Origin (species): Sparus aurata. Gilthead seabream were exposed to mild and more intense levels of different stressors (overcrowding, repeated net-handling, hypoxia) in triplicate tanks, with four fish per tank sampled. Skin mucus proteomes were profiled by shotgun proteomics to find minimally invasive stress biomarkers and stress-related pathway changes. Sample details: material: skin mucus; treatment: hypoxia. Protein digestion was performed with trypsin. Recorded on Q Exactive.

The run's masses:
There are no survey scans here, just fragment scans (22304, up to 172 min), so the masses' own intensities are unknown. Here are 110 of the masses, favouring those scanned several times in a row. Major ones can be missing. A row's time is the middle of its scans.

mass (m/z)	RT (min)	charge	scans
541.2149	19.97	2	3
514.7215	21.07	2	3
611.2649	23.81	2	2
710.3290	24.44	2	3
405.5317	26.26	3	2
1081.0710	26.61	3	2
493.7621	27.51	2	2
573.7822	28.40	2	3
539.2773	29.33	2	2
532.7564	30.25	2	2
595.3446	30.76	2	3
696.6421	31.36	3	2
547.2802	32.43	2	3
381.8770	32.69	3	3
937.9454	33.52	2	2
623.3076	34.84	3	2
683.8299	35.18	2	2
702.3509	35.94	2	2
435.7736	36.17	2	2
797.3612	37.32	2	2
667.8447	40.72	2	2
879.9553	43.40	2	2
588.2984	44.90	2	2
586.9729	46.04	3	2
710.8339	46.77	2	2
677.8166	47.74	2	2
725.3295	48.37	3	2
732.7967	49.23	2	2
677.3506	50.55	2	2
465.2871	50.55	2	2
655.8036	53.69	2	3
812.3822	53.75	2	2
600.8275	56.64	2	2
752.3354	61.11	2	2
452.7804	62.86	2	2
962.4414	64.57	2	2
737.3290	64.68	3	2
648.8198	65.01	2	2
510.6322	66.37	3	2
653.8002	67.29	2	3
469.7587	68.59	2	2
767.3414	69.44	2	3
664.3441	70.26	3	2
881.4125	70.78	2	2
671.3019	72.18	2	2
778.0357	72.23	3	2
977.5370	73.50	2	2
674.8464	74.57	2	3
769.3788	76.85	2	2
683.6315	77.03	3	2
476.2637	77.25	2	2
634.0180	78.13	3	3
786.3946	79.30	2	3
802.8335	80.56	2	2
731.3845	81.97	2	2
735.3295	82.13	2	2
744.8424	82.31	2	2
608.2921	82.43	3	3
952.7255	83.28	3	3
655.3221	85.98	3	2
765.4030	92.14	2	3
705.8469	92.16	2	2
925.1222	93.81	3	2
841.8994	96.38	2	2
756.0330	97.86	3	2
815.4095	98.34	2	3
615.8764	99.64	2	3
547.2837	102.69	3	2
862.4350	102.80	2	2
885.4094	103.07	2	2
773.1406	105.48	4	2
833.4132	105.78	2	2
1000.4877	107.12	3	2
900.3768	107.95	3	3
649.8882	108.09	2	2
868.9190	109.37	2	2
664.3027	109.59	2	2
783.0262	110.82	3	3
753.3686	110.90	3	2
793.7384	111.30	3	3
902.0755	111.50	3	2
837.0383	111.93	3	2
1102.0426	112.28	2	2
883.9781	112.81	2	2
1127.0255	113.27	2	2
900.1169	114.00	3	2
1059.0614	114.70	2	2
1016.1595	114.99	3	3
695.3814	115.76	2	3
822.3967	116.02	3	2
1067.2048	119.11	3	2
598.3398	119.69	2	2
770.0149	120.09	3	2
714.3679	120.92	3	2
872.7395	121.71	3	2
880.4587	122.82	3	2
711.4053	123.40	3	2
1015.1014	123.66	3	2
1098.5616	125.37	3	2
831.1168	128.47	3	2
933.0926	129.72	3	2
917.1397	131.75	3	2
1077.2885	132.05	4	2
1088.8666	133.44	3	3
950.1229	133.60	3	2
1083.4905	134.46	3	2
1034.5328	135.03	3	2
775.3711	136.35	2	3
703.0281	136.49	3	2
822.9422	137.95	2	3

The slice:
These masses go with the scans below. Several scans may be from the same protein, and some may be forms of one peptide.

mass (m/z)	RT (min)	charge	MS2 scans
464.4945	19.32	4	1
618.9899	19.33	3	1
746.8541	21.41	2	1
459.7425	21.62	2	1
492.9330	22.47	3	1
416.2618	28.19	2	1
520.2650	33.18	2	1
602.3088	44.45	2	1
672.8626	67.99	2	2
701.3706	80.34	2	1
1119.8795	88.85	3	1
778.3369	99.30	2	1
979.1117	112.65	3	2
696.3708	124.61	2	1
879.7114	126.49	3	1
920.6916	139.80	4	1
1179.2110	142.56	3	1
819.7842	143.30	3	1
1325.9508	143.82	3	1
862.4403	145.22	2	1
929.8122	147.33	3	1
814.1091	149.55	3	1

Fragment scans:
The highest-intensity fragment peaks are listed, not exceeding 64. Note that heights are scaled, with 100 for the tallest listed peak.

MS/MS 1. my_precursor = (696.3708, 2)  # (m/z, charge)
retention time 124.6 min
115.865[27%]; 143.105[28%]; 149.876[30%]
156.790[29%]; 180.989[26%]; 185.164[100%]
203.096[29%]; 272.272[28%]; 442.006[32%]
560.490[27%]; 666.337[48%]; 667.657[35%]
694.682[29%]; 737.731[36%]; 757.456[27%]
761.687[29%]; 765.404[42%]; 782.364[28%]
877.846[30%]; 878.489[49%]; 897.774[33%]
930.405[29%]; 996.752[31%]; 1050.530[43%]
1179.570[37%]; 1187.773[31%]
Sequence: VLEGDLVMNVFR
Match probability: 90%
Protein: Fatty acid synthase (FASN, A0A671VHI1)
Ions assigned:
115.865[27%] "unassigned"; 143.105[28%] "unassigned"; 149.876[30%] "unassigned"
156.790[29%] "unassigned"; 180.989[26%] "unassigned"; 185.164[100%] "a2"
203.096[29%] "unassigned"; 272.272[28%] "unassigned"; 442.006[32%] "unassigned"
560.490[27%] "unassigned"; 666.337[48%] "y5"; 667.657[35%] "unassigned"
694.682[29%] "unassigned"; 737.731[36%] "unassigned"; 757.456[27%] "unassigned"
761.687[29%] "unassigned"; 765.404[42%] "y6"; 782.364[28%] "unassigned"
877.846[30%] "unassigned"; 878.489[49%] "y7"; 897.774[33%] "unassigned"
930.405[29%] "unassigned"; 996.752[31%] "unassigned"; 1050.530[43%] "y9"
1179.570[37%] "y10"; 1187.773[31%] "unassigned"

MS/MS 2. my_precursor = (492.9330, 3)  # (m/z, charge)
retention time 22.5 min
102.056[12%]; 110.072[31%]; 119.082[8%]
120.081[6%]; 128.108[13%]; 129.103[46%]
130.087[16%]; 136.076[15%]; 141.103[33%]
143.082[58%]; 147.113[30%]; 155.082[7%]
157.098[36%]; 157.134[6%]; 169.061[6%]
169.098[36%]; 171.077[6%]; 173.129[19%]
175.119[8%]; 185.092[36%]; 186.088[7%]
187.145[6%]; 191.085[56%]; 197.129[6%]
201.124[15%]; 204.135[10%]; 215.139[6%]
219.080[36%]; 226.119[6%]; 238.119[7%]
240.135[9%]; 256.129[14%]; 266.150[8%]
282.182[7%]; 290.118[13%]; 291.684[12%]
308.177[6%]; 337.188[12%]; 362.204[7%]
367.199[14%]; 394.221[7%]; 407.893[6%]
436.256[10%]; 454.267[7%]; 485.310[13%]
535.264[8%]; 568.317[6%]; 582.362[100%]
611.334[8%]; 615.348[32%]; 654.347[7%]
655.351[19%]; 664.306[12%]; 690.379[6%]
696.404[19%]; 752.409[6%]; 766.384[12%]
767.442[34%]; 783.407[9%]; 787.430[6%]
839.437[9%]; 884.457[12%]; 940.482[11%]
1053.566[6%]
Sequence: SPAPAITSHPGVTNK
Match probability: 99%
Protein: Oxysterol-binding protein (LOC115575913, A0A671TYZ2)
Ions assigned:
102.056[12%] "unassigned"; 110.072[31%] "imm. H"; 119.082[8%] "unassigned"
120.081[6%] "unassigned"; 128.108[13%] "unassigned"; 129.103[46%] "y1-H2O"
130.087[16%] "y1-NH3"; 136.076[15%] "unassigned"; 141.103[33%] "unassigned"
143.082[58%] "unassigned"; 147.113[30%] "y1"; 155.082[7%] "unassigned"
157.098[36%] "a2"; 157.134[6%] "unassigned"; 169.061[6%] "unassigned"
169.098[36%] "unassigned"; 171.077[6%] "unassigned"; 173.129[19%] "unassigned"
175.119[8%] "unassigned"; 185.092[36%] "b2"; 186.088[7%] "unassigned"
187.145[6%] "unassigned"; 191.085[56%] "unassigned"; 197.129[6%] "unassigned"
201.124[15%] "unassigned"; 204.135[10%] "unassigned"; 215.139[6%] "unassigned"
219.080[36%] "unassigned"; 226.119[6%] "unassigned"; 238.119[7%] "b3-H2O"
240.135[9%] "internal APA"; 256.129[14%] "b3"; 266.150[8%] "internal PAP"
282.182[7%] "internal PAI"; 290.118[13%] "unassigned"; 291.684[12%] "unassigned"
308.177[6%] "y6++"; 337.188[12%] "internal PAPA"; 362.204[7%] "y3"
367.199[14%] "unassigned"; 394.221[7%] "unassigned"; 407.893[6%] "y12+++"
436.256[10%] "unassigned"; 454.267[7%] "unassigned"; 485.310[13%] "unassigned"
535.264[8%] "unassigned"; 568.317[6%] "unassigned"; 582.362[100%] "unassigned"
611.334[8%] "y12++"; 615.348[32%] "y6"; 654.347[7%] "unassigned"
655.351[19%] "unassigned"; 664.306[12%] "unassigned"; 690.379[6%] "unassigned"
696.404[19%] "unassigned"; 752.409[6%] "y7"; 766.384[12%] "unassigned"
767.442[34%] "unassigned"; 783.407[9%] "unassigned"; 787.430[6%] "unassigned"
839.437[9%] "y8"; 884.457[12%] "unassigned"; 940.482[11%] "y9"
1053.566[6%] "y10"

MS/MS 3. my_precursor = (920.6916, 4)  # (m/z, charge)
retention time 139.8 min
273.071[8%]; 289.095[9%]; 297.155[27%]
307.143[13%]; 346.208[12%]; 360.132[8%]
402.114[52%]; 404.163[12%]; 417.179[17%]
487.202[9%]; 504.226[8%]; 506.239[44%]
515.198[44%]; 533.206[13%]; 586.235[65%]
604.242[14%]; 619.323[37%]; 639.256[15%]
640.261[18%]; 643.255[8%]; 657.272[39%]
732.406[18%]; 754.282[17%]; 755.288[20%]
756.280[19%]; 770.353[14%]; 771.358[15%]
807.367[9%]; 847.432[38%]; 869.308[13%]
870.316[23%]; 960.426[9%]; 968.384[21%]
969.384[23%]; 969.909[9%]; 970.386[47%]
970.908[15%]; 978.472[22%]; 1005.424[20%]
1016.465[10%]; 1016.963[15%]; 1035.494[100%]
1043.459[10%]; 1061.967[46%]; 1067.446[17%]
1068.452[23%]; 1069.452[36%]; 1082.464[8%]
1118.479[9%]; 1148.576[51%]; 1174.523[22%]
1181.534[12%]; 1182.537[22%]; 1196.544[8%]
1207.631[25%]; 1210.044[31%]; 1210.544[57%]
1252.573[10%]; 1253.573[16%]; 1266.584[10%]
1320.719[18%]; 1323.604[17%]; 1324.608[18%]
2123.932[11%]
Sequence: AIIDC(cam)GFEHPSEVQHEC(cam)IPQAILGMDILC(cam)QAK
Match probability: 90%
Protein: RNA helicase (DDX39A, A0A671YEA2)
Ions assigned:
273.071[8%] "unassigned"; 289.095[9%] "unassigned"; 297.155[27%] "internal PQA"
307.143[13%] "unassigned"; 346.208[12%] "y3"; 360.132[8%] "internal C(cam)QA"
402.114[52%] "unassigned"; 404.163[12%] "unassigned"; 417.179[17%] "internal LGMD"
487.202[9%] "unassigned"; 504.226[8%] "unassigned"; 506.239[44%] "y4"
515.198[44%] "unassigned"; 533.206[13%] "unassigned"; 586.235[65%] "unassigned"
604.242[14%] "unassigned"; 619.323[37%] "y5"; 639.256[15%] "unassigned"
640.261[18%] "unassigned"; 643.255[8%] "unassigned"; 657.272[39%] "unassigned"
732.406[18%] "y6"; 754.282[17%] "unassigned"; 755.288[20%] "unassigned"
756.280[19%] "unassigned"; 770.353[14%] "unassigned"; 771.358[15%] "unassigned"
807.367[9%] "unassigned"; 847.432[38%] "y7"; 869.308[13%] "unassigned"
870.316[23%] "unassigned"; 960.426[9%] "unassigned"; 968.384[21%] "unassigned"
969.384[23%] "unassigned"; 969.909[9%] "unassigned"; 970.386[47%] "unassigned"
970.908[15%] "unassigned"; 978.472[22%] "y8"; 1005.424[20%] "b17++"
1016.465[10%] "unassigned"; 1016.963[15%] "unassigned"; 1035.494[100%] "y9"
1043.459[10%] "b9"; 1061.967[46%] "b18++"; 1067.446[17%] "unassigned"
1068.452[23%] "unassigned"; 1069.452[36%] "unassigned"; 1082.464[8%] "unassigned"
1118.479[9%] "unassigned"; 1148.576[51%] "y10"; 1174.523[22%] "b20++"
1181.534[12%] "unassigned"; 1182.537[22%] "unassigned"; 1196.544[8%] "unassigned"
1207.631[25%] "unassigned"; 1210.044[31%] "b21++"; 1210.544[57%] "b21++ M+1"
1252.573[10%] "unassigned"; 1253.573[16%] "unassigned"; 1266.584[10%] "b22++"
1320.719[18%] "unassigned"; 1323.604[17%] "unassigned"; 1324.608[18%] "unassigned"
2123.932[11%] "unassigned"

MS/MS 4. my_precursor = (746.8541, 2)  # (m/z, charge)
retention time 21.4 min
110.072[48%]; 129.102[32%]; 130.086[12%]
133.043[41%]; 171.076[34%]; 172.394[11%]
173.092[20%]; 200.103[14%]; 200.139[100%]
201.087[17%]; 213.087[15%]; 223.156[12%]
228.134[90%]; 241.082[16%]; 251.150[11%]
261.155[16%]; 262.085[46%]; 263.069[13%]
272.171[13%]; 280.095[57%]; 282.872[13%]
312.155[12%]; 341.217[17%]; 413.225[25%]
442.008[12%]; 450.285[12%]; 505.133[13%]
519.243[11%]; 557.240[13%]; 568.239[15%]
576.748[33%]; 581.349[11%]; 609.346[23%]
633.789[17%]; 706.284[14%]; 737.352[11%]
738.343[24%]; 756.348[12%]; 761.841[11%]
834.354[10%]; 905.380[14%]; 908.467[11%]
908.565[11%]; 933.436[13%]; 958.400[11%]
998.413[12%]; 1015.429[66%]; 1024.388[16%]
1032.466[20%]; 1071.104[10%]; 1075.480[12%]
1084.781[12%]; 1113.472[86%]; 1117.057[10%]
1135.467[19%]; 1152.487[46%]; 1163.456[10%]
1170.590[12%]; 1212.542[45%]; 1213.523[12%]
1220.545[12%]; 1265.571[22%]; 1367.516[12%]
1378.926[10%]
Sequence: NIIHGSDSVESANK + a sodium ion in place of a proton (+21.982 Da) (site open)
Match probability: 40%
Protein: Nucleoside diphosphate kinase (LOC115571334, A0A671VSM6), if the peptide is right
Ions assigned:
110.072[48%] "imm. H"; 129.102[32%] "y1-H2O"; 130.086[12%] "y1-NH3"
133.043[41%] "unassigned"; 171.076[34%] "unassigned"; 172.394[11%] "unassigned"
173.092[20%] "unassigned"; 200.103[14%] "unassigned"; 200.139[100%] "a2"
201.087[17%] "unassigned"; 213.087[15%] "unassigned"; 223.156[12%] "unassigned"
228.134[90%] "b2"; 241.082[16%] "unassigned"; 251.150[11%] "unassigned"
261.155[16%] "y2"; 262.085[46%] "unassigned"; 263.069[13%] "unassigned"
272.171[13%] "unassigned"; 280.095[57%] "unassigned"; 282.872[13%] "unassigned"
312.155[12%] "unassigned"; 341.217[17%] "b3"; 413.225[25%] "unassigned"
442.008[12%] "unassigned"; 450.285[12%] "unassigned"; 505.133[13%] "unassigned"
519.243[11%] "unassigned"; 557.240[13%] "unassigned"; 568.239[15%] "y11-NH3++"
576.748[33%] "y11++"; 581.349[11%] "unassigned"; 609.346[23%] "unassigned"
633.789[17%] "unassigned"; 706.284[14%] "unassigned"; 737.352[11%] "b7"
738.343[24%] "p-NH3++"; 756.348[12%] "y7"; 761.841[11%] "unassigned"
834.354[10%] "unassigned"; 905.380[14%] "unassigned"; 908.467[11%] "unassigned"
908.565[11%] "unassigned"; 933.436[13%] "unassigned"; 958.400[11%] "y9"
998.413[12%] "unassigned"; 1015.429[66%] "y10"; 1024.388[16%] "unassigned"
1032.466[20%] "unassigned"; 1071.104[10%] "unassigned"; 1075.480[12%] "unassigned"
1084.781[12%] "unassigned"; 1113.472[86%] "unassigned"; 1117.057[10%] "unassigned"
1135.467[19%] "y11-NH3"; 1152.487[46%] "y11"; 1163.456[10%] "unassigned"
1170.590[12%] "unassigned"; 1212.542[45%] "unassigned"; 1213.523[12%] "unassigned"
1220.545[12%] "unassigned"; 1265.571[22%] "y12"; 1367.516[12%] "unassigned"
1378.926[10%] "unassigned"

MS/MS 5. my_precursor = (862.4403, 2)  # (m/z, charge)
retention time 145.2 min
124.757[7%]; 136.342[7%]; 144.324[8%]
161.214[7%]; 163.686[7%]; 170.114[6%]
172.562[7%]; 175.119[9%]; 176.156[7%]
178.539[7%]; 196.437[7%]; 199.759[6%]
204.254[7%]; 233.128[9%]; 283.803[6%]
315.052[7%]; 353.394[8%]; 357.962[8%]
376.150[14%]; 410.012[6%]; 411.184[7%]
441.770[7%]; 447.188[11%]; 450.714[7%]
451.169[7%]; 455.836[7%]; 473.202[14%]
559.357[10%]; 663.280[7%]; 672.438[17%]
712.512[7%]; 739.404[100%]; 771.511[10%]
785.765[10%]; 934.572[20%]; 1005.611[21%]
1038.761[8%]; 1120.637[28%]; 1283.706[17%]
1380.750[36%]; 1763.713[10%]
Sequence: DMPPYDAYVLGLITR
Match probability: 99%
Protein: Envoplakin-like (LOC115575925, A0A671TZM8)
Ions assigned:
124.757[7%] "unassigned"; 136.342[7%] "unassigned"; 144.324[8%] "unassigned"
161.214[7%] "unassigned"; 163.686[7%] "unassigned"; 170.114[6%] "unassigned"
172.562[7%] "unassigned"; 175.119[9%] "y1"; 176.156[7%] "unassigned"
178.539[7%] "unassigned"; 196.437[7%] "unassigned"; 199.759[6%] "unassigned"
204.254[7%] "unassigned"; 233.128[9%] "unassigned"; 283.803[6%] "unassigned"
315.052[7%] "unassigned"; 353.394[8%] "unassigned"; 357.962[8%] "unassigned"
376.150[14%] "internal PYD"; 410.012[6%] "unassigned"; 411.184[7%] "unassigned"
441.770[7%] "unassigned"; 447.188[11%] "internal PYDA"; 450.714[7%] "unassigned"
451.169[7%] "unassigned"; 455.836[7%] "unassigned"; 473.202[14%] "internal PPYD"
559.357[10%] "y5"; 663.280[7%] "unassigned"; 672.438[17%] "y6"
712.512[7%] "unassigned"; 739.404[100%] "y13++"; 771.511[10%] "y7"
785.765[10%] "unassigned"; 934.572[20%] "y8"; 1005.611[21%] "y9"
1038.761[8%] "unassigned"; 1120.637[28%] "y10"; 1283.706[17%] "y11"
1380.750[36%] "y12"; 1763.713[10%] "unassigned"

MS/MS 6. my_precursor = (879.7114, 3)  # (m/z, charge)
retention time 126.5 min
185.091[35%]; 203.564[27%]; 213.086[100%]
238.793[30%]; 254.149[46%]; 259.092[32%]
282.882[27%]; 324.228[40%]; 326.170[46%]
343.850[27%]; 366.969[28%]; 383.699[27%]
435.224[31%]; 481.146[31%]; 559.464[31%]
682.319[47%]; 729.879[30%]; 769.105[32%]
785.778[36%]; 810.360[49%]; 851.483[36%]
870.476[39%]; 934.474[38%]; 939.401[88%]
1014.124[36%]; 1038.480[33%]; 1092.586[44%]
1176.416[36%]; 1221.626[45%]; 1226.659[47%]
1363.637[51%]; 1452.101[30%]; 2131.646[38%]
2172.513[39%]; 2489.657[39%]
Sequence: EEIAEEEDDDVPDLVENFDEASK
Match probability: 60%
Protein: Transcription factor BTF3 (LOC115571890, A0A671VFF9), if the peptide is right
Ions assigned:
185.091[35%] "unassigned"; 203.564[27%] "unassigned"; 213.086[100%] "unassigned"
238.793[30%] "unassigned"; 254.149[46%] "unassigned"; 259.092[32%] "b2"
282.882[27%] "unassigned"; 324.228[40%] "unassigned"; 326.170[46%] "internal PDL"
343.850[27%] "unassigned"; 366.969[28%] "unassigned"; 383.699[27%] "unassigned"
435.224[31%] "unassigned"; 481.146[31%] "unassigned"; 559.464[31%] "unassigned"
682.319[47%] "y12++"; 729.879[30%] "unassigned"; 769.105[32%] "unassigned"
785.778[36%] "unassigned"; 810.360[49%] "y7"; 851.483[36%] "unassigned"
870.476[39%] "unassigned"; 934.474[38%] "unassigned"; 939.401[88%] "y8"
1014.124[36%] "unassigned"; 1038.480[33%] "y9"; 1092.586[44%] "unassigned"
1176.416[36%] "unassigned"; 1221.626[45%] "unassigned"; 1226.659[47%] "unassigned"
1363.637[51%] "y12"; 1452.101[30%] "unassigned"; 2131.646[38%] "unassigned"
2172.513[39%] "unassigned"; 2489.657[39%] "unassigned"

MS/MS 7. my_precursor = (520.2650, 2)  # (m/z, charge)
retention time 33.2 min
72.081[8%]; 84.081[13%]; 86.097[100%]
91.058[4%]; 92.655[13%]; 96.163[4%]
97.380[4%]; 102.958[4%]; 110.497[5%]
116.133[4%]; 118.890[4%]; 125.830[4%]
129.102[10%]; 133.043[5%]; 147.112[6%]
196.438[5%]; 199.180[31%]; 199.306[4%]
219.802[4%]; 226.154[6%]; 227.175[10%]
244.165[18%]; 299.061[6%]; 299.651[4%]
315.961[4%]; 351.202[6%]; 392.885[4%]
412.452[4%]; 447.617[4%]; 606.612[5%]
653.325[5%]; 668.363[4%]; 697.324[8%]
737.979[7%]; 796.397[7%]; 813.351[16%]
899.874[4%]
Sequence: ILC(cam)TNSGFK
Match probability: 98%
Protein: Galectin (LOC115597236, A0A671TPT3)
Ions assigned:
72.081[8%] "unassigned"; 84.081[13%] "imm. K-NH3"; 86.097[100%] "imm. L/I"
91.058[4%] "unassigned"; 92.655[13%] "unassigned"; 96.163[4%] "unassigned"
97.380[4%] "unassigned"; 102.958[4%] "unassigned"; 110.497[5%] "unassigned"
116.133[4%] "unassigned"; 118.890[4%] "unassigned"; 125.830[4%] "unassigned"
129.102[10%] "y1-H2O"; 133.043[5%] "imm. C(cam)"; 147.112[6%] "y1"
196.438[5%] "unassigned"; 199.180[31%] "a2"; 199.306[4%] "unassigned"
219.802[4%] "unassigned"; 226.154[6%] "unassigned"; 227.175[10%] "b2"
244.165[18%] "unassigned"; 299.061[6%] "unassigned"; 299.651[4%] "unassigned"
315.961[4%] "unassigned"; 351.202[6%] "y3"; 392.885[4%] "unassigned"
412.452[4%] "unassigned"; 447.617[4%] "unassigned"; 606.612[5%] "unassigned"
653.325[5%] "y6"; 668.363[4%] "unassigned"; 697.324[8%] "unassigned"
737.979[7%] "unassigned"; 796.397[7%] "unassigned"; 813.351[16%] "y7"
899.874[4%] "unassigned"

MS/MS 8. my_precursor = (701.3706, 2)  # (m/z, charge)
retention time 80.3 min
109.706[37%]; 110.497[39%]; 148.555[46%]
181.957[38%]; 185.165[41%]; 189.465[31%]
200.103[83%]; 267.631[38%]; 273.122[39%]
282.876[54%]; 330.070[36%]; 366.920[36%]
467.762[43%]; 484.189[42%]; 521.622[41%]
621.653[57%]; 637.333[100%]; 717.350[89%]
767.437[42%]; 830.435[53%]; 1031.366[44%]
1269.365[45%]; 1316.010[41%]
Sequence: AQATSLLGELNER
Match probability: 90%
Protein: NF-kappa-B essential modulator (ikbkg, A0A671TTF8)
Ions assigned:
109.706[37%] "unassigned"; 110.497[39%] "unassigned"; 148.555[46%] "unassigned"
181.957[38%] "unassigned"; 185.165[41%] "unassigned"; 189.465[31%] "unassigned"
200.103[83%] "b2"; 267.631[38%] "unassigned"; 273.122[39%] "unassigned"
282.876[54%] "unassigned"; 330.070[36%] "unassigned"; 366.920[36%] "unassigned"
467.762[43%] "unassigned"; 484.189[42%] "unassigned"; 521.622[41%] "unassigned"
621.653[57%] "unassigned"; 637.333[100%] "unassigned"; 717.350[89%] "y6"
767.437[42%] "unassigned"; 830.435[53%] "y7"; 1031.366[44%] "unassigned"
1269.365[45%] "unassigned"; 1316.010[41%] "unassigned"

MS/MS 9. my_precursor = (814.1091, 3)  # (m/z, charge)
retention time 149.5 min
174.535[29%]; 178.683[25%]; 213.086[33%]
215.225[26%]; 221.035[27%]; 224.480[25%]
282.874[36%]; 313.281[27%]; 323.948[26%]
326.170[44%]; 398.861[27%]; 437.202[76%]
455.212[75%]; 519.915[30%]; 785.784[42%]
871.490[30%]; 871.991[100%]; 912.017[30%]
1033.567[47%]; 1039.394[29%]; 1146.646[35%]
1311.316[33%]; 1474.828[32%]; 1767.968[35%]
Sequence: (pyro)-QLTEMLPGILSQLGADSLSSLRK
Match probability: 90%
Protein: a variant or close relative of Transcription factor BTF3 (LOC115571890, A0A671VFF9)
Ions assigned:
174.535[29%] "unassigned"; 178.683[25%] "unassigned"; 213.086[33%] "unassigned"
215.225[26%] "unassigned"; 221.035[27%] "unassigned"; 224.480[25%] "unassigned"
282.874[36%] "unassigned"; 313.281[27%] "unassigned"; 323.948[26%] "unassigned"
326.170[44%] "b3"; 398.861[27%] "unassigned"; 437.202[76%] "b4-H2O"
455.212[75%] "b4"; 519.915[30%] "unassigned"; 785.784[42%] "unassigned"
871.490[30%] "y17++"; 871.991[100%] "unassigned"; 912.017[30%] "unassigned"
1033.567[47%] "y10"; 1039.394[29%] "unassigned"; 1146.646[35%] "y11"
1311.316[33%] "unassigned"; 1474.828[32%] "y14"; 1767.968[35%] "unassigned"

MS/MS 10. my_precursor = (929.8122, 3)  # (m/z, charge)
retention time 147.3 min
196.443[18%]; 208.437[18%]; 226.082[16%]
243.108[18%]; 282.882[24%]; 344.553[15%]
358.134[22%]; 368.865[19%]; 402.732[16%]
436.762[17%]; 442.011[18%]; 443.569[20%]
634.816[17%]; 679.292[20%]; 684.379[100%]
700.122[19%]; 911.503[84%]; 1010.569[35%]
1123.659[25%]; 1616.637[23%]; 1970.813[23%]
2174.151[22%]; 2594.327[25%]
Sequence: NQDFQTALHSLDFFLVNLPNNAIR
Match probability: 90%
Protein: Envoplakin-like (LOC115575925, A0A671TZM8)
Ions assigned:
196.443[18%] "unassigned"; 208.437[18%] "unassigned"; 226.082[16%] "b2-NH3"
243.108[18%] "b2"; 282.882[24%] "unassigned"; 344.553[15%] "unassigned"
358.134[22%] "b3"; 368.865[19%] "unassigned"; 402.732[16%] "unassigned"
436.762[17%] "unassigned"; 442.011[18%] "unassigned"; 443.569[20%] "unassigned"
634.816[17%] "unassigned"; 679.292[20%] "unassigned"; 684.379[100%] "y6"
700.122[19%] "unassigned"; 911.503[84%] "y8"; 1010.569[35%] "y9"
1123.659[25%] "y10"; 1616.637[23%] "unassigned"; 1970.813[23%] "unassigned"
2174.151[22%] "unassigned"; 2594.327[25%] "unassigned"

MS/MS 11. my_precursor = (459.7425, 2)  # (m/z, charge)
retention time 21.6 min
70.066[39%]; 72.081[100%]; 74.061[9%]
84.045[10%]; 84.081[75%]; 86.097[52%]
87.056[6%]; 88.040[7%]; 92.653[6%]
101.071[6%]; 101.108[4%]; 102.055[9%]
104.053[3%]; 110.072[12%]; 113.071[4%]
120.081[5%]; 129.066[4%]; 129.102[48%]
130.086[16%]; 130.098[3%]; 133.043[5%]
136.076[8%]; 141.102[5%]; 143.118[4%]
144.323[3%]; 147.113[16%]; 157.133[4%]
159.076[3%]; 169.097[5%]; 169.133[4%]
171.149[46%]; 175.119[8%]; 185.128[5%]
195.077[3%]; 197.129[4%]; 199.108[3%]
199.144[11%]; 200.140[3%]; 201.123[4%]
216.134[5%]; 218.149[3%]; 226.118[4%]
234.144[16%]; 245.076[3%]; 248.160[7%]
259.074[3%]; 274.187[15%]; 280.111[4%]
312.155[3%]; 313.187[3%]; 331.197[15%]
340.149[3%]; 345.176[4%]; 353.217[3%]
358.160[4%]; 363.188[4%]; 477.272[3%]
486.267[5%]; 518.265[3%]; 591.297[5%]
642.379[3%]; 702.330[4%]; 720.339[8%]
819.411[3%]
Sequence: VVEDIESK
Match probability: 99%
Protein: Envoplakin-like (LOC115575925, A0A671TZM8)
Ions assigned:
70.066[39%] "unassigned"; 72.081[100%] "imm. V"; 74.061[9%] "unassigned"
84.045[10%] "imm. E-H2O"; 84.081[75%] "imm. K-NH3"; 86.097[52%] "imm. L/I"
87.056[6%] "unassigned"; 88.040[7%] "imm. D"; 92.653[6%] "unassigned"
101.071[6%] "unassigned"; 101.108[4%] "imm. K"; 102.055[9%] "imm. E"
104.053[3%] "unassigned"; 110.072[12%] "unassigned"; 113.071[4%] "unassigned"
120.081[5%] "unassigned"; 129.066[4%] "unassigned"; 129.102[48%] "y1-H2O"
130.086[16%] "y1-NH3"; 130.098[3%] "unassigned"; 133.043[5%] "unassigned"
136.076[8%] "unassigned"; 141.102[5%] "unassigned"; 143.118[4%] "unassigned"
144.323[3%] "unassigned"; 147.113[16%] "y1"; 157.133[4%] "unassigned"
159.076[3%] "unassigned"; 169.097[5%] "unassigned"; 169.133[4%] "unassigned"
171.149[46%] "a2"; 175.119[8%] "unassigned"; 185.128[5%] "unassigned"
195.077[3%] "unassigned"; 197.129[4%] "unassigned"; 199.108[3%] "unassigned"
199.144[11%] "b2"; 200.140[3%] "unassigned"; 201.123[4%] "unassigned"
216.134[5%] "y2-H2O"; 218.149[3%] "unassigned"; 226.118[4%] "unassigned"
234.144[16%] "y2"; 245.076[3%] "internal ED"; 248.160[7%] "unassigned"
259.074[3%] "unassigned"; 274.187[15%] "unassigned"; 280.111[4%] "unassigned"
312.155[3%] "unassigned"; 313.187[3%] "unassigned"; 331.197[15%] "unassigned"
340.149[3%] "internal EDI-H2O"; 345.176[4%] "y3-H2O"; 353.217[3%] "unassigned"
358.160[4%] "internal EDI"; 363.188[4%] "y3"; 477.272[3%] "unassigned"
486.267[5%] "unassigned"; 518.265[3%] "unassigned"; 591.297[5%] "y5"
642.379[3%] "unassigned"; 702.330[4%] "y6-H2O"; 720.339[8%] "y6"
819.411[3%] "y7"

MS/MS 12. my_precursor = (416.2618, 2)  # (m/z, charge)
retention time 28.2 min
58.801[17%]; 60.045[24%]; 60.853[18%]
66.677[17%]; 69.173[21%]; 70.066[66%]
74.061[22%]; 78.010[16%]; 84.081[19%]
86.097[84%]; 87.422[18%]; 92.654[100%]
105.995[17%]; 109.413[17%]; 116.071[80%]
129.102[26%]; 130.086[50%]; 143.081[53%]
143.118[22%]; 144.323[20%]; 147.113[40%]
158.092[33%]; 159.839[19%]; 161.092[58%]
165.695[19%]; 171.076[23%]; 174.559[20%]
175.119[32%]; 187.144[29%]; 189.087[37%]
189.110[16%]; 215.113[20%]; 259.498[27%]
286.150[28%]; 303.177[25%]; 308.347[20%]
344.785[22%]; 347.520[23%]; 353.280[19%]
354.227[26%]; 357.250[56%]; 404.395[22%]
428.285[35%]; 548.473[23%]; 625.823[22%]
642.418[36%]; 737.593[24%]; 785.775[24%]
Sequence: unknown

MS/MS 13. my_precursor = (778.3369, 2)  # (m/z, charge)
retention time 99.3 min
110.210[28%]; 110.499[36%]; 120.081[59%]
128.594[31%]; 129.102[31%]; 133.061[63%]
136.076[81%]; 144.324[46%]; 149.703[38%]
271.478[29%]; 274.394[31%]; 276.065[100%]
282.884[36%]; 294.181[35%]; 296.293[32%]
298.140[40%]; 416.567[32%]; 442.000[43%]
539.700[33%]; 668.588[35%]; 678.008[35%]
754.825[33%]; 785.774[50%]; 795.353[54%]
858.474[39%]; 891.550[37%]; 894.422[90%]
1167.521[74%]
Sequence: DC(cam)ISWVGEEGEFK
Match probability: 90%
Protein: GA-binding protein alpha chain (GABPA, A0A671W0L3)
Ions assigned:
110.210[28%] "unassigned"; 110.499[36%] "unassigned"; 120.081[59%] "imm. F"
128.594[31%] "unassigned"; 129.102[31%] "y1-H2O"; 133.061[63%] "unassigned"
136.076[81%] "unassigned"; 144.324[46%] "unassigned"; 149.703[38%] "unassigned"
271.478[29%] "unassigned"; 274.394[31%] "unassigned"; 276.065[100%] "b2"
282.884[36%] "unassigned"; 294.181[35%] "y2"; 296.293[32%] "unassigned"
298.140[40%] "unassigned"; 416.567[32%] "unassigned"; 442.000[43%] "unassigned"
539.700[33%] "unassigned"; 668.588[35%] "unassigned"; 678.008[35%] "unassigned"
754.825[33%] "unassigned"; 785.774[50%] "unassigned"; 795.353[54%] "y7"
858.474[39%] "unassigned"; 891.550[37%] "unassigned"; 894.422[90%] "y8"
1167.521[74%] "unassigned"

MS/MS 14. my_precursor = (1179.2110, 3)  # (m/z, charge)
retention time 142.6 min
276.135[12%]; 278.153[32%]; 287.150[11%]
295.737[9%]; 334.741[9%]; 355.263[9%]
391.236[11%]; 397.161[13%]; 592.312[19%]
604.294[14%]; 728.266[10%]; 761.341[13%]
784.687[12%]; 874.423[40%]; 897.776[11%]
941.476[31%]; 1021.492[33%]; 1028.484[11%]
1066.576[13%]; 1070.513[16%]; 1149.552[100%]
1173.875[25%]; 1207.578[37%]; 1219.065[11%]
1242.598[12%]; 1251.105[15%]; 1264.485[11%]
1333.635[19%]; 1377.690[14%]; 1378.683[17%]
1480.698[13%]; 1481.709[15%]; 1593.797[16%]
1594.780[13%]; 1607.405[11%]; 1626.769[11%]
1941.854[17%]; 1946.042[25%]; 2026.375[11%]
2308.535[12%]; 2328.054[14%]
Sequence: not identified

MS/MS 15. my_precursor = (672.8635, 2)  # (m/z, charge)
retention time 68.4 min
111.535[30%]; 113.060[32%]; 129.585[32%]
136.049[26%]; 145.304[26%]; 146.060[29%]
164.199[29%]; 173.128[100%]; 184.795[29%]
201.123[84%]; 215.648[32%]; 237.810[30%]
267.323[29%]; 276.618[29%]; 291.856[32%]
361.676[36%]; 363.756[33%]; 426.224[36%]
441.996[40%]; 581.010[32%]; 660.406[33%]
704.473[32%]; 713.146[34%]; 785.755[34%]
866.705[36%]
Sequence: not identified

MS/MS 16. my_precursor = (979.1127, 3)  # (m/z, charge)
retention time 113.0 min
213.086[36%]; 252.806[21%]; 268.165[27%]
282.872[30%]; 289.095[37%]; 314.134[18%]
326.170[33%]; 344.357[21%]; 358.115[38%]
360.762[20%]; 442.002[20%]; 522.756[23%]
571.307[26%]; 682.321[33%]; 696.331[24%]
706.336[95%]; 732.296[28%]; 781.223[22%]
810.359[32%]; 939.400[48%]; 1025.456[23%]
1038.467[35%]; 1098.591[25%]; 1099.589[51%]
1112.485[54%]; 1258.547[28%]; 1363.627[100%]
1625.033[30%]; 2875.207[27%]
Sequence: AVKEEIAEEEDDDVPDLVENFDEASK
Match probability: 60%
Protein: Transcription factor BTF3 (LOC115571890, A0A671VFF9), if the peptide is right
Ions assigned:
213.086[36%] "unassigned"; 252.806[21%] "unassigned"; 268.165[27%] "unassigned"
282.872[30%] "unassigned"; 289.095[37%] "unassigned"; 314.134[18%] "unassigned"
326.170[33%] "internal PDL"; 344.357[21%] "unassigned"; 358.115[38%] "unassigned"
360.762[20%] "unassigned"; 442.002[20%] "unassigned"; 522.756[23%] "unassigned"
571.307[26%] "unassigned"; 682.321[33%] "y12++"; 696.331[24%] "unassigned"
706.336[95%] "unassigned"; 732.296[28%] "unassigned"; 781.223[22%] "unassigned"
810.359[32%] "y7"; 939.400[48%] "y8"; 1025.456[23%] "unassigned"
1038.467[35%] "y9"; 1098.591[25%] "unassigned"; 1099.589[51%] "unassigned"
1112.485[54%] "unassigned"; 1258.547[28%] "unassigned"; 1363.627[100%] "y12"
1625.033[30%] "unassigned"; 2875.207[27%] "unassigned"

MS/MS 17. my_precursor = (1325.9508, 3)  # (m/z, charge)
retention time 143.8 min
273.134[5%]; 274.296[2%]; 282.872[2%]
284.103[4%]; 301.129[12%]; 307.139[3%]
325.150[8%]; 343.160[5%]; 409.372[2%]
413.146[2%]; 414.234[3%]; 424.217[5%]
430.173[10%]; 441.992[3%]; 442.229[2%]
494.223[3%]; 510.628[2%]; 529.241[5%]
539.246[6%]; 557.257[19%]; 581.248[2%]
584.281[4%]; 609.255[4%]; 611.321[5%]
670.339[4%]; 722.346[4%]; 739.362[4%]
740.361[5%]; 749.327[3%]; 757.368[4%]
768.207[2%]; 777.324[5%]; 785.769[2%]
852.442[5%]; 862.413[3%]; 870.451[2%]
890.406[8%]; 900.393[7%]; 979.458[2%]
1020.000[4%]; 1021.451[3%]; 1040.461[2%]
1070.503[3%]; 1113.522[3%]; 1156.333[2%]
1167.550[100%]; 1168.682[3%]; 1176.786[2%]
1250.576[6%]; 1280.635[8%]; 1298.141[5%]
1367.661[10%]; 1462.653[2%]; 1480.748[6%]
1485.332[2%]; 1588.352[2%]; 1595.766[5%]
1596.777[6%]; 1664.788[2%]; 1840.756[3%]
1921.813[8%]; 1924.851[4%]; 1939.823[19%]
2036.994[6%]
Sequence: NWEVLDDLQHPDMC(cam)SVPGSTVDLSIPGIC(cam)EGYLMK
Match probability: 99%
Protein: Oxysterol-binding protein (LOC115575913, A0A671TYZ2)
Ions assigned:
273.134[5%] "a2"; 274.296[2%] "unassigned"; 282.872[2%] "unassigned"
284.103[4%] "b2-NH3"; 301.129[12%] "b2"; 307.139[3%] "unassigned"
325.150[8%] "unassigned"; 343.160[5%] "internal PGST"; 409.372[2%] "unassigned"
413.146[2%] "b3-NH3"; 414.234[3%] "unassigned"; 424.217[5%] "unassigned"
430.173[10%] "b3"; 441.992[3%] "unassigned"; 442.229[2%] "internal PGSTV"
494.223[3%] "unassigned"; 510.628[2%] "unassigned"; 529.241[5%] "b4"
539.246[6%] "unassigned"; 557.257[19%] "internal PGSTVD"; 581.248[2%] "unassigned"
584.281[4%] "y10++"; 609.255[4%] "unassigned"; 611.321[5%] "y5"
670.339[4%] "unassigned"; 722.346[4%] "y6-H2O"; 739.362[4%] "unassigned"
740.361[5%] "y6"; 749.327[3%] "unassigned"; 757.368[4%] "unassigned"
768.207[2%] "unassigned"; 777.324[5%] "unassigned"; 785.769[2%] "unassigned"
852.442[5%] "unassigned"; 862.413[3%] "unassigned"; 870.451[2%] "unassigned"
890.406[8%] "unassigned"; 900.393[7%] "y7"; 979.458[2%] "unassigned"
1020.000[4%] "unassigned"; 1021.451[3%] "unassigned"; 1040.461[2%] "unassigned"
1070.503[3%] "y9"; 1113.522[3%] "b9"; 1156.333[2%] "unassigned"
1167.550[100%] "y10"; 1168.682[3%] "unassigned"; 1176.786[2%] "unassigned"
1250.576[6%] "b10"; 1280.635[8%] "y11"; 1298.141[5%] "unassigned"
1367.661[10%] "y12"; 1462.653[2%] "b12"; 1480.748[6%] "y13"
1485.332[2%] "unassigned"; 1588.352[2%] "unassigned"; 1595.766[5%] "y14"
1596.777[6%] "y14 M+1"; 1664.788[2%] "unassigned"; 1840.756[3%] "b15"
1921.813[8%] "b16-H2O"; 1924.851[4%] "unassigned"; 1939.823[19%] "b16"
2036.994[6%] "y19"

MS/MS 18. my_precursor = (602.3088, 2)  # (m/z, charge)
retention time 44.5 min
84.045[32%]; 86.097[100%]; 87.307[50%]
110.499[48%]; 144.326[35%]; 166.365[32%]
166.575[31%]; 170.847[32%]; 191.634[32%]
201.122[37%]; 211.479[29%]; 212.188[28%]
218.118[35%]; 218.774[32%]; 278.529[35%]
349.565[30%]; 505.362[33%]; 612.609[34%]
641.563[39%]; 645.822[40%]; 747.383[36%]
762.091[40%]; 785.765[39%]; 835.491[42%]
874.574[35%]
Sequence: LSQGAVEALC(cam)R
Match probability: 60%
Protein: Replication protein A subunit (RPA1, A0A671U3L2), if the peptide is right
Ions assigned:
84.045[32%] "imm. E-H2O"; 86.097[100%] "imm. L/I"; 87.307[50%] "unassigned"
110.499[48%] "unassigned"; 144.326[35%] "unassigned"; 166.365[32%] "unassigned"
166.575[31%] "unassigned"; 170.847[32%] "unassigned"; 191.634[32%] "unassigned"
201.122[37%] "b2"; 211.479[29%] "unassigned"; 212.188[28%] "unassigned"
218.118[35%] "unassigned"; 218.774[32%] "unassigned"; 278.529[35%] "unassigned"
349.565[30%] "unassigned"; 505.362[33%] "unassigned"; 612.609[34%] "unassigned"
641.563[39%] "unassigned"; 645.822[40%] "unassigned"; 747.383[36%] "y6"
762.091[40%] "unassigned"; 785.765[39%] "unassigned"; 835.491[42%] "unassigned"
874.574[35%] "unassigned"

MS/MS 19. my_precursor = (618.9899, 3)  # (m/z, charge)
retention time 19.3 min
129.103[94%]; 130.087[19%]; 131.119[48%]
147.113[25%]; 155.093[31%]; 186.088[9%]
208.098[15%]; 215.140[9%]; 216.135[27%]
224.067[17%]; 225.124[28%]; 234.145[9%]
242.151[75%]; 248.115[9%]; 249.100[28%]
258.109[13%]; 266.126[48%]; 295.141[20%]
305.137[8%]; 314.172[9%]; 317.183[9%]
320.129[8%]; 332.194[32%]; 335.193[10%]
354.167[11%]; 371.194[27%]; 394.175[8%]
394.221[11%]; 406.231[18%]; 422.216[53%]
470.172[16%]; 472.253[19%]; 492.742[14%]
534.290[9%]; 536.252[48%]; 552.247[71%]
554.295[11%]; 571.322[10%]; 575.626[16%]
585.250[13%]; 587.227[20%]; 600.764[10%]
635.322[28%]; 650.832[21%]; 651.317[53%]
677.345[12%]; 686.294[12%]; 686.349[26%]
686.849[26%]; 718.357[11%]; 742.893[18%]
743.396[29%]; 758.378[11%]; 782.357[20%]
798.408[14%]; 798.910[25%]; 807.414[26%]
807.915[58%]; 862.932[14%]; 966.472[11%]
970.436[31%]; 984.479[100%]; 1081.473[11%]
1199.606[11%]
Sequence: LQELATSKPESHQATSK
Match probability: 99%
Protein: Fatty acid synthase (FASN, A0A671VHI1)
Ions assigned:
129.103[94%] "y1-H2O"; 130.087[19%] "y1-NH3"; 131.119[48%] "unassigned"
147.113[25%] "y1"; 155.093[31%] "unassigned"; 186.088[9%] "unassigned"
208.098[15%] "unassigned"; 215.140[9%] "unassigned"; 216.135[27%] "y2-H2O"
224.067[17%] "unassigned"; 225.124[28%] "b2-NH3"; 234.145[9%] "y2"
242.151[75%] "b2"; 248.115[9%] "unassigned"; 249.100[28%] "unassigned"
258.109[13%] "unassigned"; 266.126[48%] "unassigned"; 295.141[20%] "unassigned"
305.137[8%] "unassigned"; 314.172[9%] "internal ELA"; 317.183[9%] "y3-H2O"
320.129[8%] "unassigned"; 332.194[32%] "unassigned"; 335.193[10%] "y3"
354.167[11%] "b3-NH3"; 371.194[27%] "b3"; 394.175[8%] "unassigned"
394.221[11%] "unassigned"; 406.231[18%] "y4"; 422.216[53%] "unassigned"
470.172[16%] "unassigned"; 472.253[19%] "unassigned"; 492.742[14%] "y9++"
534.290[9%] "y5"; 536.252[48%] "unassigned"; 552.247[71%] "unassigned"
554.295[11%] "unassigned"; 571.322[10%] "unassigned"; 575.626[16%] "unassigned"
585.250[13%] "unassigned"; 587.227[20%] "unassigned"; 600.764[10%] "unassigned"
635.322[28%] "unassigned"; 650.832[21%] "y12++"; 651.317[53%] "unassigned"
677.345[12%] "y13-H2O++"; 686.294[12%] "unassigned"; 686.349[26%] "y13++"
686.849[26%] "y13++ M+1"; 718.357[11%] "unassigned"; 742.893[18%] "y14++"
743.396[29%] "b7"; 758.378[11%] "y7"; 782.357[20%] "unassigned"
798.408[14%] "y15-H2O++"; 798.910[25%] "y15-H2O++ M+1"; 807.414[26%] "y15++"
807.915[58%] "unassigned"; 862.932[14%] "y16-NH3++"; 966.472[11%] "y9-H2O"
970.436[31%] "unassigned"; 984.479[100%] "y9"; 1081.473[11%] "unassigned"
1199.606[11%] "y11"

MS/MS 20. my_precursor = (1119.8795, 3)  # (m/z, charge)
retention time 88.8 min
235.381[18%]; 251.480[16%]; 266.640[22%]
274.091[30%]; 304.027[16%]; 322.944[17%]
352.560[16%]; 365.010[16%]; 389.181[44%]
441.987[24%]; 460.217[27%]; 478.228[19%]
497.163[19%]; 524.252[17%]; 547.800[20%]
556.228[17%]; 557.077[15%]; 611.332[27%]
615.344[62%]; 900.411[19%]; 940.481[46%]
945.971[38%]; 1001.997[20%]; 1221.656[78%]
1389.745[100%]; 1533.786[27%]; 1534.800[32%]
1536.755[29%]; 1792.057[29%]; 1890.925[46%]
Against scan 2, the neutral mass is about 1880.84 Da heavier. Shared peaks include that scan's y6, y9 and y12++.
Sequence: ATLPQYASSASVYQPEMGSPAPAITSHPGVTNK
Match probability: 60%
Protein: Oxysterol-binding protein (LOC115575913, A0A671TYZ2), if the peptide is right
Ions assigned:
235.381[18%] "unassigned"; 251.480[16%] "unassigned"; 266.640[22%] "unassigned"
274.091[30%] "unassigned"; 304.027[16%] "unassigned"; 322.944[17%] "unassigned"
352.560[16%] "unassigned"; 365.010[16%] "unassigned"; 389.181[44%] "internal PQY"
441.987[24%] "unassigned"; 460.217[27%] "internal PQYA"; 478.228[19%] "internal SVYQ"
497.163[19%] "unassigned"; 524.252[17%] "unassigned"; 547.800[20%] "unassigned"
556.228[17%] "unassigned"; 557.077[15%] "unassigned"; 611.332[27%] "y12++"
615.344[62%] "y6"; 900.411[19%] "unassigned"; 940.481[46%] "y9"
945.971[38%] "y19++"; 1001.997[20%] "unassigned"; 1221.656[78%] "y12"
1389.745[100%] "y14"; 1533.786[27%] "y16"; 1534.800[32%] "y16 M+1"
1536.755[29%] "unassigned"; 1792.057[29%] "unassigned"; 1890.925[46%] "y19"

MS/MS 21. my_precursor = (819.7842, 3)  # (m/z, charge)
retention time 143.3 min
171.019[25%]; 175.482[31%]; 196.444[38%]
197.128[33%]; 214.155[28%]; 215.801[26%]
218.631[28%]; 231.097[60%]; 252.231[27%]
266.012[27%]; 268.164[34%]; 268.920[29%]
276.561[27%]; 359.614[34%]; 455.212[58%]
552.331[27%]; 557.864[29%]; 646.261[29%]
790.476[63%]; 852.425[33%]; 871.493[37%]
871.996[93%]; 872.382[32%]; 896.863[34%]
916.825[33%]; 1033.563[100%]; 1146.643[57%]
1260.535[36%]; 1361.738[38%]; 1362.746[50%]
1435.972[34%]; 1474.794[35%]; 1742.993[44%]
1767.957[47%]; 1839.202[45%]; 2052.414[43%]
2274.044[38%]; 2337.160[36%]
Relative to scan 9, this peptide measures about 17.03 Da heavier. The peaks in common include scan 9's y10, y11 and y17++.
Sequence: QLTEMLPGILSQLGADSLSSLRK
Match probability: 90%
Protein: a variant or close relative of Transcription factor BTF3 (LOC115571890, A0A671VFF9)
Ions assigned:
171.019[25%] "unassigned"; 175.482[31%] "unassigned"; 196.444[38%] "unassigned"
197.128[33%] "unassigned"; 214.155[28%] "a2"; 215.801[26%] "unassigned"
218.631[28%] "unassigned"; 231.097[60%] "unassigned"; 252.231[27%] "unassigned"
266.012[27%] "unassigned"; 268.164[34%] "internal LPG"; 268.920[29%] "unassigned"
276.561[27%] "unassigned"; 359.614[34%] "unassigned"; 455.212[58%] "b4-NH3"
552.331[27%] "unassigned"; 557.864[29%] "unassigned"; 646.261[29%] "unassigned"
790.476[63%] "y7"; 852.425[33%] "b8-H2O"; 871.493[37%] "y17++"
871.996[93%] "unassigned"; 872.382[32%] "unassigned"; 896.863[34%] "unassigned"
916.825[33%] "unassigned"; 1033.563[100%] "y10"; 1146.643[57%] "y11"
1260.535[36%] "unassigned"; 1361.738[38%] "y13"; 1362.746[50%] "y13 M+1"
1435.972[34%] "unassigned"; 1474.794[35%] "unassigned"; 1742.993[44%] "unassigned"
1767.957[47%] "unassigned"; 1839.202[45%] "unassigned"; 2052.414[43%] "unassigned"
2274.044[38%] "unassigned"; 2337.160[36%] "unassigned"

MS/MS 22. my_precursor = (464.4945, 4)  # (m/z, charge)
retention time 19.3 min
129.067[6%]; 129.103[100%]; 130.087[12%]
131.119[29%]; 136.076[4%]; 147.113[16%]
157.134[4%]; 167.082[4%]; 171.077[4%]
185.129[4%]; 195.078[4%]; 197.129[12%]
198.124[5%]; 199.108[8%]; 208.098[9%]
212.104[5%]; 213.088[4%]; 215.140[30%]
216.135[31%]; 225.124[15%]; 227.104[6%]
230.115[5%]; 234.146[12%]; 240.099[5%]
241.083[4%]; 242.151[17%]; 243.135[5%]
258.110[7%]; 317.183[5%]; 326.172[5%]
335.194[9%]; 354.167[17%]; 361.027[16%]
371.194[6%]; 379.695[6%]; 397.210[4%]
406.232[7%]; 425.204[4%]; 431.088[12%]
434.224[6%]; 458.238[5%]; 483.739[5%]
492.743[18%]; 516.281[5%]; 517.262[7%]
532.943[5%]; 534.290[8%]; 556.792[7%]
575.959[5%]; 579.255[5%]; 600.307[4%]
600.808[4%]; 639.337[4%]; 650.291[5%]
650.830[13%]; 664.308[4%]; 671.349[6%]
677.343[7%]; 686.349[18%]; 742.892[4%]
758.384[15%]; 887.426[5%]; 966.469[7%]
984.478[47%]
The same neutral mass as scan 19, at another charge and at about the same time. The peaks in common include scan 19's y4, y5, y7, y9, y9++, y12++, y13++ and y14++.
Sequence: LQELATSKPESHQATSK
Match probability: 99%
Protein: Fatty acid synthase (FASN, A0A671VHI1)
Ions assigned:
129.067[6%] "unassigned"; 129.103[100%] "y1-H2O"; 130.087[12%] "y1-NH3"
131.119[29%] "unassigned"; 136.076[4%] "unassigned"; 147.113[16%] "y1"
157.134[4%] "internal LA-CO"; 167.082[4%] "unassigned"; 171.077[4%] "unassigned"
185.129[4%] "internal LA"; 195.078[4%] "unassigned"; 197.129[12%] "unassigned"
198.124[5%] "unassigned"; 199.108[8%] "internal PE-CO"; 208.098[9%] "unassigned"
212.104[5%] "unassigned"; 213.088[4%] "unassigned"; 215.140[30%] "internal EL-CO"
216.135[31%] "y2-H2O"; 225.124[15%] "b2-NH3"; 227.104[6%] "internal PE"
230.115[5%] "internal QE-CO"; 234.146[12%] "y2"; 240.099[5%] "internal QE-H2O"
241.083[4%] "unassigned"; 242.151[17%] "b2"; 243.135[5%] "internal EL"
258.110[7%] "internal QE"; 317.183[5%] "y3-H2O"; 326.172[5%] "unassigned"
335.194[9%] "y3"; 354.167[17%] "b3-NH3"; 361.027[16%] "unassigned"
371.194[6%] "b3"; 379.695[6%] "y7++"; 397.210[4%] "unassigned"
406.232[7%] "y4"; 425.204[4%] "unassigned"; 431.088[12%] "unassigned"
434.224[6%] "y12+++"; 458.238[5%] "unassigned"; 483.739[5%] "y9-H2O++"
492.743[18%] "y9++"; 516.281[5%] "y5-H2O"; 517.262[7%] "y5-NH3"
532.943[5%] "unassigned"; 534.290[8%] "y5"; 556.792[7%] "y10++"
575.959[5%] "unassigned"; 579.255[5%] "internal PESHQ"; 600.307[4%] "y11++"
600.808[4%] "y11++ M+1"; 639.337[4%] "b6-NH3"; 650.291[5%] "internal PESHQA"
650.830[13%] "y12++"; 664.308[4%] "unassigned"; 671.349[6%] "y6"
677.343[7%] "y13-H2O++"; 686.349[18%] "y13++"; 742.892[4%] "y14++"
758.384[15%] "y7"; 887.426[5%] "y8"; 966.469[7%] "y9-H2O"
984.478[47%] "y9"

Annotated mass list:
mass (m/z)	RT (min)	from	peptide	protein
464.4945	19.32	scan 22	LQELATSKPESHQATSK	FASN
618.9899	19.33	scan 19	LQELATSKPESHQATSK	FASN
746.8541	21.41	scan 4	NIIHGSDSVESANK with a sodium ion in place of a proton (+21.982 Da); the site is not settled (only a guess)	Nucleoside diphosphate kinase (A0A671VSM6), if the peptide is right
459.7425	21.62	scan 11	VVEDIESK	Envoplakin-like (A0A671TZM8)
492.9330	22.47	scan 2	SPAPAITSHPGVTNK	Oxysterol-binding protein (A0A671TYZ2)
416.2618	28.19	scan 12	not assigned	-
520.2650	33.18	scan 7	ILC(cam)TNSGFK	Galectin (A0A671TPT3)
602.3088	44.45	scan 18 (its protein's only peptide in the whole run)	LSQGAVEALC(cam)R (uncertain)	RPA1, if the peptide is right (rests on one peptide)
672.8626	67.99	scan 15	not assigned	-
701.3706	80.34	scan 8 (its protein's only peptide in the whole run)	AQATSLLGELNER	ikbkg (rests on one peptide)
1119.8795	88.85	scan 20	ATLPQYASSASVYQPEMGSPAPAITSHPGVTNK (uncertain)	Oxysterol-binding protein (A0A671TYZ2), if the peptide is right
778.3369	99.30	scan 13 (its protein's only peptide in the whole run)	DC(cam)ISWVGEEGEFK	GABPA (rests on one peptide)
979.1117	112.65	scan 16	AVKEEIAEEEDDDVPDLVENFDEASK (uncertain)	Transcription factor BTF3 (A0A671VFF9), if the peptide is right
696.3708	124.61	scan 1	VLEGDLVMNVFR	FASN
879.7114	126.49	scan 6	EEIAEEEDDDVPDLVENFDEASK (uncertain)	Transcription factor BTF3 (A0A671VFF9), if the peptide is right
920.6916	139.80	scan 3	AIIDC(cam)GFEHPSEVQHEC(cam)IPQAILGMDILC(cam)QAK	DDX39A
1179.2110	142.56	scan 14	not assigned	-
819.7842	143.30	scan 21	QLTEMLPGILSQLGADSLSSLRK	a variant or close relative of Transcription factor BTF3 (A0A671VFF9)
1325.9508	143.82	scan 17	NWEVLDDLQHPDMC(cam)SVPGSTVDLSIPGIC(cam)EGYLMK	Oxysterol-binding protein (A0A671TYZ2)
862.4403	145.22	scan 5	DMPPYDAYVLGLITR	Envoplakin-like (A0A671TZM8)
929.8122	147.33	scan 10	NQDFQTALHSLDFFLVNLPNNAIR	Envoplakin-like (A0A671TZM8)
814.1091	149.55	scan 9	(pyro)-QLTEMLPGILSQLGADSLSSLRK	a variant or close relative of Transcription factor BTF3 (A0A671VFF9)

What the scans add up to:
- Scans 1, 19 and 22: 2 peptides of Fatty acid synthase (FASN, A0A671VHI1). These scans cover residues 1507-1518 and 2196-2212 of its 2513 residues.
- Scans 2 and 17: 2 peptides of Oxysterol-binding protein (LOC115575913, A0A671TYZ2). These scans cover residues 59-93 and 233-247 of its 896 residues. Scan 20 may belong here too.
- Scans 5, 10 and 11: 3 peptides of Envoplakin-like (LOC115575925, A0A671TZM8). These scans cover residues 426-449, 467-474 and 1368-1382 of its 1709 residues.